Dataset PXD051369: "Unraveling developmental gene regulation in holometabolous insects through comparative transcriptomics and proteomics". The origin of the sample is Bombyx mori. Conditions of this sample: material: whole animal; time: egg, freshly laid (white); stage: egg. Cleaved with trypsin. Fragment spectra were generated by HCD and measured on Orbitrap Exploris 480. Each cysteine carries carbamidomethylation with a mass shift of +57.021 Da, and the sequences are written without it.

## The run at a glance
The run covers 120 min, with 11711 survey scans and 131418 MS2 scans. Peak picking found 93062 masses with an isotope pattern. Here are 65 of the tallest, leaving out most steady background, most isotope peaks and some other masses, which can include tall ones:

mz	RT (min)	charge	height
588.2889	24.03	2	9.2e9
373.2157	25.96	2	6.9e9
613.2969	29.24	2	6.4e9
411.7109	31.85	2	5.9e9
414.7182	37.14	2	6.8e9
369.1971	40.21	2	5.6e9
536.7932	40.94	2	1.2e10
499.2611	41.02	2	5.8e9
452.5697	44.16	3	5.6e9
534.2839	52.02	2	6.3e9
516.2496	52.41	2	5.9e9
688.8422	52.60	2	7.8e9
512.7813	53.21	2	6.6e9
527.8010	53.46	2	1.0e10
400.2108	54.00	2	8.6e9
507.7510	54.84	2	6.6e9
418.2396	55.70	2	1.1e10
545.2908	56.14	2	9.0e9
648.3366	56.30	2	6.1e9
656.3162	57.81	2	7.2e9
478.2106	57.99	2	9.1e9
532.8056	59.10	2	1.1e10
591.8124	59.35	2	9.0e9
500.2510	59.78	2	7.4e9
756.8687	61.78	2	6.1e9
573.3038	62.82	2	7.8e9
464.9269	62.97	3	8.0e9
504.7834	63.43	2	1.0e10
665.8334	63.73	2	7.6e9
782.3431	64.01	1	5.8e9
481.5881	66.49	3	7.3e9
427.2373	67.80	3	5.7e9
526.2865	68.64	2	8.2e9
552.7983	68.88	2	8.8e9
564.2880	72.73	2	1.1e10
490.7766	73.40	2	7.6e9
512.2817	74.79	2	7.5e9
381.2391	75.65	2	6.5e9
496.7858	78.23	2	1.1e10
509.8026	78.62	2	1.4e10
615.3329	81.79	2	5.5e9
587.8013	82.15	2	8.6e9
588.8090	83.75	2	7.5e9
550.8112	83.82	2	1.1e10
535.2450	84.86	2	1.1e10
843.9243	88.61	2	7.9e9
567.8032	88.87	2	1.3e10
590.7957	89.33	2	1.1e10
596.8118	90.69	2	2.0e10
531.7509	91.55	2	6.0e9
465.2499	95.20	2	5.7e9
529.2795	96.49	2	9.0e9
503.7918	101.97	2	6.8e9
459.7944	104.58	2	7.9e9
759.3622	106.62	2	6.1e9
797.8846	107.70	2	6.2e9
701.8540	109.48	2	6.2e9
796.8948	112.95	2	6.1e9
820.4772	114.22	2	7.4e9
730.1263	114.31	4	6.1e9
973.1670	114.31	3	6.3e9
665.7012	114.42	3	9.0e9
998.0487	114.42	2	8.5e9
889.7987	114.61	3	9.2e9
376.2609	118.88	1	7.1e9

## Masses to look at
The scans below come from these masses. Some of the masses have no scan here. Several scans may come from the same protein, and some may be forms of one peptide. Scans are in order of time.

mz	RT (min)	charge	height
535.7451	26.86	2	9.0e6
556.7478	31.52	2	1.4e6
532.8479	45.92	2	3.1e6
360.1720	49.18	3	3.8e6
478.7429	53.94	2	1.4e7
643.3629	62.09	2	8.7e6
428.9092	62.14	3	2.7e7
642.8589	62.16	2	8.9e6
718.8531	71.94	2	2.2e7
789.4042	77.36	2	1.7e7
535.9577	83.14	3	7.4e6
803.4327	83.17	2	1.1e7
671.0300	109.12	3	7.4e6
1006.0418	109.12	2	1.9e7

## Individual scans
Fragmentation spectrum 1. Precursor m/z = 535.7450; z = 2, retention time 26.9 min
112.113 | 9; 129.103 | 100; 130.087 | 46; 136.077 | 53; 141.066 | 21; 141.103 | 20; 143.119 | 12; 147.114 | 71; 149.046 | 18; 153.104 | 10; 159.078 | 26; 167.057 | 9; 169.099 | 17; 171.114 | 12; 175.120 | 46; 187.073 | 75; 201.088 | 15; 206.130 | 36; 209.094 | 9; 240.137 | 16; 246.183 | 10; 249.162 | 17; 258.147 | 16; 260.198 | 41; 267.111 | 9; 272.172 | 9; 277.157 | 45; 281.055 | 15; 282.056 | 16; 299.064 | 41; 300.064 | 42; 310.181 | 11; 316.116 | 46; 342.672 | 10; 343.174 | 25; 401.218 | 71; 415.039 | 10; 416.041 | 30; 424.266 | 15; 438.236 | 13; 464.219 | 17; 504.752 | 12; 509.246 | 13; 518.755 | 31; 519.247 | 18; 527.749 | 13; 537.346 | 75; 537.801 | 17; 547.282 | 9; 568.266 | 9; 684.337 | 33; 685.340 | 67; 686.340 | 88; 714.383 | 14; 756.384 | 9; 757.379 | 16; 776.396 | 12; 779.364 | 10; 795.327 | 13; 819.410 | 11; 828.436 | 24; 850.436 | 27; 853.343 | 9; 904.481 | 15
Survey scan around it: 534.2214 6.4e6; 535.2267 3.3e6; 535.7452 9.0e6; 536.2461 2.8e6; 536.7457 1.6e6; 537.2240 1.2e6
Ranking:
1. ADEAPADPER	98%
Protein: Annexin (778459, A0A8R2CA47)
Peaks accounted for:
- 175.120: y1
- 401.218: y3
- 684.337: y6
- 342.672: y6 2+
- 187.073: b2
- 316.116: b3
- 159.078: a2

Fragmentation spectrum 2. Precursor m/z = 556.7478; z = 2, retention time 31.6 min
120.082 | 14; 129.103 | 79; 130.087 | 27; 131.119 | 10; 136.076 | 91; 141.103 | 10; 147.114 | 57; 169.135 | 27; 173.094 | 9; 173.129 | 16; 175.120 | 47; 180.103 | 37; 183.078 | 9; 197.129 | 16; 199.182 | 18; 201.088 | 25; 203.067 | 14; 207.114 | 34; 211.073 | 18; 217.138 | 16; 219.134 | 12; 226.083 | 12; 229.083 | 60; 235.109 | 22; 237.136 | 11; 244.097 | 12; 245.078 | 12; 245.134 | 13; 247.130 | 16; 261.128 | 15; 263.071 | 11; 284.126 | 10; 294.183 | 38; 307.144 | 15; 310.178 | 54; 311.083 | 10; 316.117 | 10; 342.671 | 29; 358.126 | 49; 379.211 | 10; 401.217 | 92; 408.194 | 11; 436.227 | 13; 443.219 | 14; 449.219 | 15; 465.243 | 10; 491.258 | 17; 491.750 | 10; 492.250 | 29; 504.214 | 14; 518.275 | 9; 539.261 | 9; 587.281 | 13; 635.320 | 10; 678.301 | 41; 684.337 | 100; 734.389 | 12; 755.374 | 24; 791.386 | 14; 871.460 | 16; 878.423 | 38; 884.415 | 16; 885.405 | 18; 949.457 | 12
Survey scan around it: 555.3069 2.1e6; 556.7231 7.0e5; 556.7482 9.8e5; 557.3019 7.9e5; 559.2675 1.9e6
Compared with scan 1, the neutral mass is about 42.01 Da heavier. Recurring here: that scan's y1, y3, y6 and y6 2+. Shifted by that mass: that scan's b2 to 229.083, b3 to 358.126.
Ranking:
1. [Acetyl]-ADEAPADPER	80%
Protein: Annexin (778459, A0A8R2CA47), if the peptide is right
Peaks accounted for:
- 175.120: y1
- 401.217: y3
- 587.281: y5
- 684.337: y6
- 342.671: y6 2+
- 755.374: y7
- 884.415: y8
- 229.083: b2
- 358.126: b3
- 211.073: b2-H2O
- 201.088: a2
- 284.126: int. PAD
- 316.117: int. DEA

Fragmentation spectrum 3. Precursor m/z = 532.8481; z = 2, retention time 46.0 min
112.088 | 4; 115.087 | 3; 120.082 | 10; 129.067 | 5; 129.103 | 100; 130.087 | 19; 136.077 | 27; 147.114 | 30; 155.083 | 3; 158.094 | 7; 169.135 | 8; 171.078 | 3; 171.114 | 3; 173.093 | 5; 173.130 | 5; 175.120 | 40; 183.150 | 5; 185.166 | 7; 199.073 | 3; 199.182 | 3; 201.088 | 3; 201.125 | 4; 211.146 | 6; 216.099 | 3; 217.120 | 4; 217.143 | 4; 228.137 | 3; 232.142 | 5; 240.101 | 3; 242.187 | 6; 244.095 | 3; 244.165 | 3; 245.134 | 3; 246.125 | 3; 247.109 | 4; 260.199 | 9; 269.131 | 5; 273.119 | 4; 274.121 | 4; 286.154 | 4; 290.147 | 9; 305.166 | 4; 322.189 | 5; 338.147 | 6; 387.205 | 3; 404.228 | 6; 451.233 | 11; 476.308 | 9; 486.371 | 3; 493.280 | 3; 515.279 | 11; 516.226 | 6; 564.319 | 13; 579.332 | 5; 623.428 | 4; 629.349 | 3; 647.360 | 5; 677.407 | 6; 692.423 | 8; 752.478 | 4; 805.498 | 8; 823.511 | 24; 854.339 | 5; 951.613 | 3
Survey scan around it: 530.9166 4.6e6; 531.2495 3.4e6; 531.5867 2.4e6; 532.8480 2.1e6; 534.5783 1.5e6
Ranking:
1. LKAEHLIIK	99%
Protein: Proteasome activator complex subunit 3 (A0A8R2QZV7)
Peaks accounted for:
- 147.114: y1
- 260.199: y2
- 486.371: y4
- 623.428: y5
- 752.478: y6
- 823.511: y7
- 951.613: y8
- 476.308: y8 2+
- 242.187: b2
- 579.332: b5
- 692.423: b6
- 805.498: b7
- 129.103: y1-H2O
- 130.087: y1-NH3
- 338.147: int. AEH
- 451.233: int. AEHL
- 493.280: int. EHLI

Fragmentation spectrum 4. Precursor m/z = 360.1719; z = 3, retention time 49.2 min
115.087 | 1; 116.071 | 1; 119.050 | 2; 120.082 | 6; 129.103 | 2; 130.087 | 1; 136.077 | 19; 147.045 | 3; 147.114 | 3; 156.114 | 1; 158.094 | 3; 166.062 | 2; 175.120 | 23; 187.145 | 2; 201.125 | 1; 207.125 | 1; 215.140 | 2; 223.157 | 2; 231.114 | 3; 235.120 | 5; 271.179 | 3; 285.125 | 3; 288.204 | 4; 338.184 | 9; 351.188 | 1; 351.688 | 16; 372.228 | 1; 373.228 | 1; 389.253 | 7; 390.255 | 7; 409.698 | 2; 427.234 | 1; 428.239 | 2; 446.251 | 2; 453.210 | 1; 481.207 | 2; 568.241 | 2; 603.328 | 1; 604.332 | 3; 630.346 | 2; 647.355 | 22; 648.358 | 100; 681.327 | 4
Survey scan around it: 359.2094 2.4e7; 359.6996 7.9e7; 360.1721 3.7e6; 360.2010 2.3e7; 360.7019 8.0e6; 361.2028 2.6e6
Ranking:
1. YPHIDDYR	99%
Protein: Proteasome activator complex subunit 3 (A0A8R2QZV7)
Peaks accounted for:
- 175.120: y1
- 338.184: y2
- 453.210: y3
- 568.241: y4
- 681.327: y5
- 409.698: y6 2+
- 158.094: y1-NH3
- 481.207: int. HIDD
- 136.077: imm Y

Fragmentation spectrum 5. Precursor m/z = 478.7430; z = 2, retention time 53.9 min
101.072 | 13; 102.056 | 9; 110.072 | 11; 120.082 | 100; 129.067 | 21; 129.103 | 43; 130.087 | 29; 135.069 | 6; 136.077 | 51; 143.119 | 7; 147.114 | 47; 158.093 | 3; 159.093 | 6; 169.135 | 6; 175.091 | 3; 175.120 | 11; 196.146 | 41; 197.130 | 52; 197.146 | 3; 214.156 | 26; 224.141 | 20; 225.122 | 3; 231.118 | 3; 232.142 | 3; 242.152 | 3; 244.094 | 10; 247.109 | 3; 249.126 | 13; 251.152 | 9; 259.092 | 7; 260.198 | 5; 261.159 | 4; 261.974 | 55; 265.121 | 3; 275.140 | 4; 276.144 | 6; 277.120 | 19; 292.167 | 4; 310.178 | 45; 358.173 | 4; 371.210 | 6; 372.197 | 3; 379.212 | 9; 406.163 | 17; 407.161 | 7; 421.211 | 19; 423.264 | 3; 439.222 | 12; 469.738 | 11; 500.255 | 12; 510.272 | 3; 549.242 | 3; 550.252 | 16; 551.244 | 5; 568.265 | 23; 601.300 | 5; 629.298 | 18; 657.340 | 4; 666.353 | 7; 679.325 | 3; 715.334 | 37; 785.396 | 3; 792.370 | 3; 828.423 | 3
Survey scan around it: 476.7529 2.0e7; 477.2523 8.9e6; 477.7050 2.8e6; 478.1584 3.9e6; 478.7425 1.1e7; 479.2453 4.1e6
Ranking:
1. QIFEEYK	99%
Protein: Annexin (778459, A0A8R2CA47)
Peaks accounted for:
- 147.114: y1
- 310.178: y2
- 439.222: y3
- 568.265: y4
- 715.334: y5
- 358.173: y5 2+
- 828.423: y6
- 242.152: b2
- 129.103: y1-H2O
- 130.087: y1-NH3
- 292.167: y2-H2O
- 421.211: y3-H2O
- 550.252: y4-H2O
- 551.244: y4-NH3
- 224.141: b2-H2O
- 371.210: b3-H2O
- 372.197: b3-NH3
- 500.255: b4-H2O
- 629.298: b5-H2O
- 101.072: a1
- 214.156: a2
- 469.738: prec-H2O 2+
- 249.126: int. FE-CO
- 259.092: int. EE
- 277.120: int. FE
- 406.163: int. FEE
- 102.056: imm E
- 120.082: imm F
- 136.077: imm Y

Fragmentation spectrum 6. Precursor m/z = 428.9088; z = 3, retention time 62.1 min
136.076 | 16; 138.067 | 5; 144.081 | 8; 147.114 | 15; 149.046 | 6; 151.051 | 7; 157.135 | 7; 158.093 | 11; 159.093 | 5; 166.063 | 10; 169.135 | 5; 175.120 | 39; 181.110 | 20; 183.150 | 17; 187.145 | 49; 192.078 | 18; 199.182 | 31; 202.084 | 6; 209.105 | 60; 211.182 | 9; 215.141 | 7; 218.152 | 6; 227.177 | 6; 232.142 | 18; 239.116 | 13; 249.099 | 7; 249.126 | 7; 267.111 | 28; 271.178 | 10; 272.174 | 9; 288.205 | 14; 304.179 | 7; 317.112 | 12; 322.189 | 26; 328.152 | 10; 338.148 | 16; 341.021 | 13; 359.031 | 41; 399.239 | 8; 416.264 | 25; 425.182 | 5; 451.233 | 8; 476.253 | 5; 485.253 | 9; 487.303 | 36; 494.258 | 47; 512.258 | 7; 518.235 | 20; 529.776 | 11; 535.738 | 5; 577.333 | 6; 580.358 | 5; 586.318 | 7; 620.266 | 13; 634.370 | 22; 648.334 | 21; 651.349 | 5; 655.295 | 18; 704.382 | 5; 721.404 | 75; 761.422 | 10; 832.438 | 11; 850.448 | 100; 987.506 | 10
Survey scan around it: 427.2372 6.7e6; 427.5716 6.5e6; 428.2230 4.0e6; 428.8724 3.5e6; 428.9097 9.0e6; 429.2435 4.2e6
Ranking:
1. ILAHESFAQLR	99%
Protein: Annexin (778459, A0A8R2CA47)
Peaks accounted for:
- 175.120: y1
- 288.205: y2
- 416.264: y3
- 487.303: y4
- 634.370: y5
- 721.404: y6
- 850.448: y7
- 987.506: y8
- 494.258: y8 2+
- 529.776: y9 2+
- 586.318: y10 2+
- 227.177: b2
- 651.349: b6
- 158.093: y1-NH3
- 271.178: y2-NH3
- 399.239: y3-NH3
- 704.382: y6-NH3
- 832.438: y7-H2O
- 485.253: y8-H2O 2+
- 199.182: a2
- 181.110: int. AH-CO
- 209.105: int. AH
- 239.116: int. HE-CO
- 249.099: int. HE-H2O
- 267.111: int. HE
- 322.189: int. LAH
- 338.148: int. AHE
- 425.182: int. AHES
- 451.233: int. LAHE

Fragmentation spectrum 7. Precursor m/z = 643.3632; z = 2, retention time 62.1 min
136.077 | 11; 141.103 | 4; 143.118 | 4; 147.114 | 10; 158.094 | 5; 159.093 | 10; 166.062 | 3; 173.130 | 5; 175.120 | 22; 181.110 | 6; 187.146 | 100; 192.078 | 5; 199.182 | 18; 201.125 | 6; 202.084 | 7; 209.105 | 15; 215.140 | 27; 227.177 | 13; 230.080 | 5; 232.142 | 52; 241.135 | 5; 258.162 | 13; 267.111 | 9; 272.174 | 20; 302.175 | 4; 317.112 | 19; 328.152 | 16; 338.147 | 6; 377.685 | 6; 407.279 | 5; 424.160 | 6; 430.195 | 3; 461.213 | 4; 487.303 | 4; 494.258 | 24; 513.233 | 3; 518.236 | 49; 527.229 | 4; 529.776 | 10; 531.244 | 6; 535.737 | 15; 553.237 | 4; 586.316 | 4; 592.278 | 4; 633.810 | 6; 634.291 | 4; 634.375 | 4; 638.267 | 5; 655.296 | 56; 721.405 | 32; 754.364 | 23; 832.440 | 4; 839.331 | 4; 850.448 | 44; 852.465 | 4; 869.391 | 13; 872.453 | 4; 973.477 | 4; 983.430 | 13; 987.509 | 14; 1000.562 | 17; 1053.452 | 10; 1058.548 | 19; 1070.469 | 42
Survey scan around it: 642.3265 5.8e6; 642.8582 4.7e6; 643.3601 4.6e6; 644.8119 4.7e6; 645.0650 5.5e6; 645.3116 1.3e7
Ranking:
1. ILAHESFAQLR isolated at M+1	99%
Protein: Annexin (778459, A0A8R2CA47)
Peaks accounted for:
- 175.120: y1
- 487.303: y4
- 634.375: y5
- 721.405: y6
- 850.448: y7
- 987.509: y8
- 494.258: y8 2+
- 1058.548: y9
- 529.776: y9 2+
- 586.316: y10 2+
- 227.177: b2
- 158.094: y1-NH3
- 832.440: y7-H2O
- 199.182: a2
- 338.147: int. AHE

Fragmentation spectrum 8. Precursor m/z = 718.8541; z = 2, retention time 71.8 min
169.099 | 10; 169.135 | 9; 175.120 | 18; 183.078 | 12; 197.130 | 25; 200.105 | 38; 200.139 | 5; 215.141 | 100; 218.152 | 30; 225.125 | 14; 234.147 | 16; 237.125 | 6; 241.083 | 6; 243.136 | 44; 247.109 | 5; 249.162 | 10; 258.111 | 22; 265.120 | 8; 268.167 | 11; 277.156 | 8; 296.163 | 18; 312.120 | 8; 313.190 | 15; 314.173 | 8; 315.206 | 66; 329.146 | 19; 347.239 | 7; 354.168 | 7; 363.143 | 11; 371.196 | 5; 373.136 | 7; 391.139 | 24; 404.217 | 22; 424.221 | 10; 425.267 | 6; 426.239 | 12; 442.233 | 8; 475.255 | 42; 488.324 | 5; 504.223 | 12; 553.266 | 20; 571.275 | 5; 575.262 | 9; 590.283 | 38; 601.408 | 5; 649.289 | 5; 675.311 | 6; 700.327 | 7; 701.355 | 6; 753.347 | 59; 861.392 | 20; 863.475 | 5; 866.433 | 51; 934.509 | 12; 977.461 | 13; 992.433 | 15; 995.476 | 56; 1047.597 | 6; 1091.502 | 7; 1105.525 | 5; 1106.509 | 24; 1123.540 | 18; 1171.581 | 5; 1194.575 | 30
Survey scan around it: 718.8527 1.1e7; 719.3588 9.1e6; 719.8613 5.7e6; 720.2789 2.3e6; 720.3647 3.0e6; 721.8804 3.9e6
Ranking:
1. ELAQELYDAGEAK	99%
Protein: Annexin (778459, A0A8R2CA47)
Peaks accounted for:
- 218.152: y2
- 404.217: y4
- 475.255: y5
- 590.283: y6
- 753.347: y7
- 866.433: y8
- 995.476: y9
- 1123.540: y10
- 1194.575: y11
- 243.136: b2
- 314.173: b3
- 442.233: b4
- 571.275: b5
- 200.139: y2-H2O
- 977.461: y9-H2O
- 1105.525: y10-H2O
- 1106.509: y10-NH3
- 225.125: b2-H2O
- 296.163: b3-H2O
- 424.221: b4-H2O
- 553.266: b5-H2O
- 215.141: a2
- 200.105: int. AQ
- 249.162: int. LY-CO
- 258.111: int. QE
- 277.156: int. LY
- 313.190: int. LAQ
- 329.146: int. AQE
- 371.196: int. QEL
- 373.136: int. DAGE

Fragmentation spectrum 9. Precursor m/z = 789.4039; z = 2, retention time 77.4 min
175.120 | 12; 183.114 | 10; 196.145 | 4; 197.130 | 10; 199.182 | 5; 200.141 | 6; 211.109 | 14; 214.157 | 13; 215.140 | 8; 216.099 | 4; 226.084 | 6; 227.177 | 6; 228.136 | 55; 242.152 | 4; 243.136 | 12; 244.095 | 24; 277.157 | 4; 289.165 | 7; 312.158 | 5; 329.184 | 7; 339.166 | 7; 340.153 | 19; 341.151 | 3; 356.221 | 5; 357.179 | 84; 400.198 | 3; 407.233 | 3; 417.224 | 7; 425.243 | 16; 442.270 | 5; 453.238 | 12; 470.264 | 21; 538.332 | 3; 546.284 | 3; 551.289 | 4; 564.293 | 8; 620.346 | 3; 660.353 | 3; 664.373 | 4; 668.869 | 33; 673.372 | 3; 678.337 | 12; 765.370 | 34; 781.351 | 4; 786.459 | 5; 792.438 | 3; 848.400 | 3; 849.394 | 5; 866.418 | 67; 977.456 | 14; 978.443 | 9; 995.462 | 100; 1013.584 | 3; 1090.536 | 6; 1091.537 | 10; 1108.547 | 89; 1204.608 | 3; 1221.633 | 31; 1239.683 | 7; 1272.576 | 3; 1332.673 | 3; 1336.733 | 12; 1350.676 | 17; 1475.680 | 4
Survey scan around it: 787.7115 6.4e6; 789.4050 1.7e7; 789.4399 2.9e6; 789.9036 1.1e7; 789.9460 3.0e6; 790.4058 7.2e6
Ranking:
1. LNELLETSNFQNR	99%
Protein: Proteasome activator complex subunit 3 (A0A8R2QZV7)
Peaks accounted for:
- 175.120: y1
- 289.165: y2
- 417.224: y3
- 564.293: y4
- 678.337: y5
- 765.370: y6
- 866.418: y7
- 995.462: y8
- 1108.547: y9
- 1221.633: y10
- 1350.676: y11
- 228.136: b2
- 357.179: b3
- 470.264: b4
- 400.198: y3-NH3
- 546.284: y4-H2O
- 848.400: y7-H2O
- 849.394: y7-NH3
- 977.456: y8-H2O
- 978.443: y8-NH3
- 1090.536: y9-H2O
- 1204.608: y10-NH3
- 1332.673: y11-H2O
- 211.109: b2-NH3
- 339.166: b3-H2O
- 340.153: b3-NH3
- 453.238: b4-NH3
- 200.141: a2
- 329.184: a3
- 442.270: a4
- 199.182: int. LL-CO
- 215.140: int. EL-CO
- 216.099: int. NE-CO
- 226.084: int. NE-H2O
- 227.177: int. LL
- 243.136: int. EL
- 244.095: int. NE
- 356.221: int. ELL
Probable second peptide in the scan: QLPPENIIQANNVK (2+, m/z 789.44): b2 242.152, y6 673.372, y9 1013.584, y11 1239.683, y12 1336.733

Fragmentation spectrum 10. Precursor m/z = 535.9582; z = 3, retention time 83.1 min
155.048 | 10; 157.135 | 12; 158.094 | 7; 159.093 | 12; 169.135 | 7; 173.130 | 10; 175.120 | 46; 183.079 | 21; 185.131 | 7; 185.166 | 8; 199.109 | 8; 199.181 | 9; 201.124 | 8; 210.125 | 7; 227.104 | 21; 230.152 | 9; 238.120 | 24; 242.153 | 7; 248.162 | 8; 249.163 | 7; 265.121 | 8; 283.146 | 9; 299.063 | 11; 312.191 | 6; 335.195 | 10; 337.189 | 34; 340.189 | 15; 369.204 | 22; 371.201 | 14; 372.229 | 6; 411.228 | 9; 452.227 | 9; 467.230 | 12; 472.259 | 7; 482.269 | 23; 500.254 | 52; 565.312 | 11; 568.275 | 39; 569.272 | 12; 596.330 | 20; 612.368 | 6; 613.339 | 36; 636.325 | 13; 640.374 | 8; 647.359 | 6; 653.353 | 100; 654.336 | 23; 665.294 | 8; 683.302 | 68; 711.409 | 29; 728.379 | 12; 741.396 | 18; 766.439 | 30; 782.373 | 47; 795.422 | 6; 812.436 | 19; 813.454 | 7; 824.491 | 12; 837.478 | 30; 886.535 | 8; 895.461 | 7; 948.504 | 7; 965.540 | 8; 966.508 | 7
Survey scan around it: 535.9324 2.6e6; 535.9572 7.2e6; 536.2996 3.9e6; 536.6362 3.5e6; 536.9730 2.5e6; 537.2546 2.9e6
Ranking:
1. TKPEIAAIVDTYER	99%
Protein: Annexin (778459, A0A8R2CA47)
Peaks accounted for:
- 175.120: y1
- 467.230: y3
- 568.275: y4
- 683.302: y5
- 782.373: y6
- 895.461: y7
- 966.508: y8
- 230.152: b2
- 640.374: b6
- 711.409: b7
- 824.491: b8
- 158.094: y1-NH3
- 665.294: y5-H2O
- 340.189: int. PEI
- 411.228: int. PEIA

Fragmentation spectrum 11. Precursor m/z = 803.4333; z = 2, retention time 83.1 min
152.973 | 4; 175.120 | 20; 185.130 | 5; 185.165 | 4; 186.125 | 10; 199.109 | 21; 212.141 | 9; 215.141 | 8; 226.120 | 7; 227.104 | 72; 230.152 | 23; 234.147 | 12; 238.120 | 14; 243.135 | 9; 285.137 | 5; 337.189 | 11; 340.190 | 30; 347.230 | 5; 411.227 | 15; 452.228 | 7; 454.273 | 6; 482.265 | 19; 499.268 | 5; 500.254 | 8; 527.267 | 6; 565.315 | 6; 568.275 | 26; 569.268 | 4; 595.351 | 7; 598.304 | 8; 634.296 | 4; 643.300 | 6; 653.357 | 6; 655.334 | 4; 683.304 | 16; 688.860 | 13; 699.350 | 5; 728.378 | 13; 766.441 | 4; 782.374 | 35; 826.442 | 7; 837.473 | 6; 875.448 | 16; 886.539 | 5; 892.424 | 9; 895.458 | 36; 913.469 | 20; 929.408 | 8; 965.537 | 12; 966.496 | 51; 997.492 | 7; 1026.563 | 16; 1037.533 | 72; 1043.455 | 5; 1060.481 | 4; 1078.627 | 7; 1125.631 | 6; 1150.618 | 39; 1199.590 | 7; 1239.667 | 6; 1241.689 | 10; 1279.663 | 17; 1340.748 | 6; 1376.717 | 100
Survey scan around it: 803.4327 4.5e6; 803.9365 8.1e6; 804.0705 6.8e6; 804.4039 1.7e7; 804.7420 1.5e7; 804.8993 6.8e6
The same neutral mass as scan 10, in a different charge state and at about the same time. The peaks in common include scan 10's b2, y1, y4, y5, y6, y7 and y8.
Ranking:
1. TKPEIAAIVDTYER	99%
Protein: Annexin (778459, A0A8R2CA47)
Peaks accounted for:
- 175.120: y1
- 568.275: y4
- 683.304: y5
- 782.374: y6
- 895.458: y7
- 966.496: y8
- 1037.533: y9
- 1150.618: y10
- 1279.663: y11
- 1376.717: y12
- 688.860: y12 2+
- 230.152: b2
- 212.141: b2-H2O
- 185.130: int. IA
- 199.109: int. PE-CO
- 215.141: int. EI-CO
- 227.104: int. PE
- 243.135: int. EI
- 340.190: int. PEI
- 411.227: int. PEIA
- 482.265: int. PEIAA
- 595.351: int. PEIAAI

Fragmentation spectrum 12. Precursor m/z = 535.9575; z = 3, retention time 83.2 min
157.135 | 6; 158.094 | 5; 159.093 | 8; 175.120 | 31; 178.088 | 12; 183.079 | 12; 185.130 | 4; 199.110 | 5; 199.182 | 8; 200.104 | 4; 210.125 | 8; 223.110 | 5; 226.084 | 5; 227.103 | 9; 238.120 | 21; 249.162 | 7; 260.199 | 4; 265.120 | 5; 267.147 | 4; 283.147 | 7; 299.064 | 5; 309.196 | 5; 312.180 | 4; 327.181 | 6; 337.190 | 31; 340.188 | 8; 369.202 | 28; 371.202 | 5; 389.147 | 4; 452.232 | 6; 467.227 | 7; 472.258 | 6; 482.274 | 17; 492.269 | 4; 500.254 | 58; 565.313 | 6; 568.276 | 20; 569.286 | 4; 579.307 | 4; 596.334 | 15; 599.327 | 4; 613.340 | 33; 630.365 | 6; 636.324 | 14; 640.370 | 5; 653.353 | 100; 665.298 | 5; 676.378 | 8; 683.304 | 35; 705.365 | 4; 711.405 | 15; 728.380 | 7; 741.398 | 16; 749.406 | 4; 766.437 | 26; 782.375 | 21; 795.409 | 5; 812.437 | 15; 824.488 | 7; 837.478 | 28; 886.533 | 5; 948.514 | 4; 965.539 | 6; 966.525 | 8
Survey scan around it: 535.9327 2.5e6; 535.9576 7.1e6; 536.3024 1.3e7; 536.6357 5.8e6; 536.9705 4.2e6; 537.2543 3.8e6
Same neutral mass as scan 11, at another charge and at about the same time. Recurring here: scan 11's y1, y4, y5 and y6.
Ranking:
1. TKPEIAAIVDTYER	99%
Protein: Annexin (778459, A0A8R2CA47)
Peaks accounted for:
- 175.120: y1
- 467.227: y3
- 568.276: y4
- 683.304: y5
- 782.375: y6
- 640.370: b6
- 711.405: b7
- 824.488: b8
- 158.094: y1-NH3
- 665.298: y5-H2O
- 309.196: b3-H2O
- 340.188: int. PEI

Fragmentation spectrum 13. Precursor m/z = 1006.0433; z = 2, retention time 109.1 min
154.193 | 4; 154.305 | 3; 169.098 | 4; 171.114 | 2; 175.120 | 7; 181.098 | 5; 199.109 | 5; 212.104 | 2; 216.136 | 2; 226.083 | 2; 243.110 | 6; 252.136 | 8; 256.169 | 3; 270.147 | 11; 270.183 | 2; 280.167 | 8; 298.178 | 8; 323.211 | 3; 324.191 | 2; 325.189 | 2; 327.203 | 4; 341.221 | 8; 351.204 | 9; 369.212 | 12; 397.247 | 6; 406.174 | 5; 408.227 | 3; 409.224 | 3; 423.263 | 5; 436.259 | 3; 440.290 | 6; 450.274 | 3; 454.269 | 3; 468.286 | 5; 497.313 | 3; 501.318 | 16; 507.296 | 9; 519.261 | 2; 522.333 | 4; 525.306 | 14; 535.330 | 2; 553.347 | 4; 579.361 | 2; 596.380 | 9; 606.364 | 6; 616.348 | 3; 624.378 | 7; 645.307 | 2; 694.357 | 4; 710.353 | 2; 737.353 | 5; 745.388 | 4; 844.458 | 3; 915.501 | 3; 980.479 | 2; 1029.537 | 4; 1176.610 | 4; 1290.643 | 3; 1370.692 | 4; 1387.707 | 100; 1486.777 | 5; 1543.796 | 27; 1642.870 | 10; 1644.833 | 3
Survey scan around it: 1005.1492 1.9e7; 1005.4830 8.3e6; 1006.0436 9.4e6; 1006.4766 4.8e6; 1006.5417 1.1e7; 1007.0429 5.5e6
Ranking:
1. APTVVGVPNFNAVEDAAALR	99%
Protein: Annexin (778459, A0A8R2CA47)
Peaks accounted for:
- 175.120: y1
- 501.318: y5
- 616.348: y6
- 745.388: y7
- 844.458: y8
- 915.501: y9
- 1029.537: y10
- 1176.610: y11
- 1290.643: y12
- 1387.707: y13
- 694.357: y13 2+
- 1486.777: y14
- 1543.796: y15
- 1642.870: y16
- 169.098: b2
- 270.147: b3
- 369.212: b4
- 468.286: b5
- 525.306: b6
- 624.378: b7
- 1370.692: y13-NH3
- 252.136: b3-H2O
- 351.204: b4-H2O
- 450.274: b5-H2O
- 507.296: b6-H2O
- 606.364: b7-H2O
- 341.221: a4
- 440.290: a5
- 497.313: a6
- 596.380: a7
- 171.114: int. AV
- 181.098: int. PT-H2O
- 199.109: int. PT
- 212.104: int. PN
- 256.169: int. VVG
- 280.167: int. PTV-H2O
- 298.178: int. PTV
- 327.203: int. AAAL
- 397.247: int. PTVV
- 454.269: int. PTVVG

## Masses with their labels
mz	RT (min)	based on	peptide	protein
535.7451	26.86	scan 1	ADEAPADPER	Annexin (A0A8R2CA47)
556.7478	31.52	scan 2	[Acetyl]-ADEAPADPER (uncertain)	Annexin (A0A8R2CA47), if the peptide is right
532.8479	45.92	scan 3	LKAEHLIIK	Proteasome activator complex subunit 3 (A0A8R2QZV7)
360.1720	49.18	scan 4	YPHIDDYR	Proteasome activator complex subunit 3 (A0A8R2QZV7)
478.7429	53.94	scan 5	QIFEEYK	Annexin (A0A8R2CA47)
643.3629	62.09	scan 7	ILAHESFAQLR isolated at M+1	Annexin (A0A8R2CA47)
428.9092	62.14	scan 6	ILAHESFAQLR	Annexin (A0A8R2CA47)
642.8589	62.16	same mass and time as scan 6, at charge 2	ILAHESFAQLR	Annexin (A0A8R2CA47)
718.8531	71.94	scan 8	ELAQELYDAGEAK	Annexin (A0A8R2CA47)
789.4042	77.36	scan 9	LNELLETSNFQNR	Proteasome activator complex subunit 3 (A0A8R2QZV7)
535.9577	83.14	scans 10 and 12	TKPEIAAIVDTYER	Annexin (A0A8R2CA47)
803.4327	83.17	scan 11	TKPEIAAIVDTYER	Annexin (A0A8R2CA47)
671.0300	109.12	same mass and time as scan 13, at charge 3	APTVVGVPNFNAVEDAAALR	Annexin (A0A8R2CA47)
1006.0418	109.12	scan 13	APTVVGVPNFNAVEDAAALR	Annexin (A0A8R2CA47)

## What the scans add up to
- Scans 1, 5, 6, 7, 8, 10, 11, 12 and 13: 6 peptides of Annexin (778459, A0A8R2CA47). These scans cover residues 6-25, 118-131, 166-175, 178-190 and 201-218 of its 323 residues. Scan 2 may belong here too.
- Scans 3, 4 and 9: 3 peptides of Proteasome activator complex subunit 3 (A0A8R2QZV7). These scans cover residues 17-25, 34-46 and 188-195 of its 246 residues.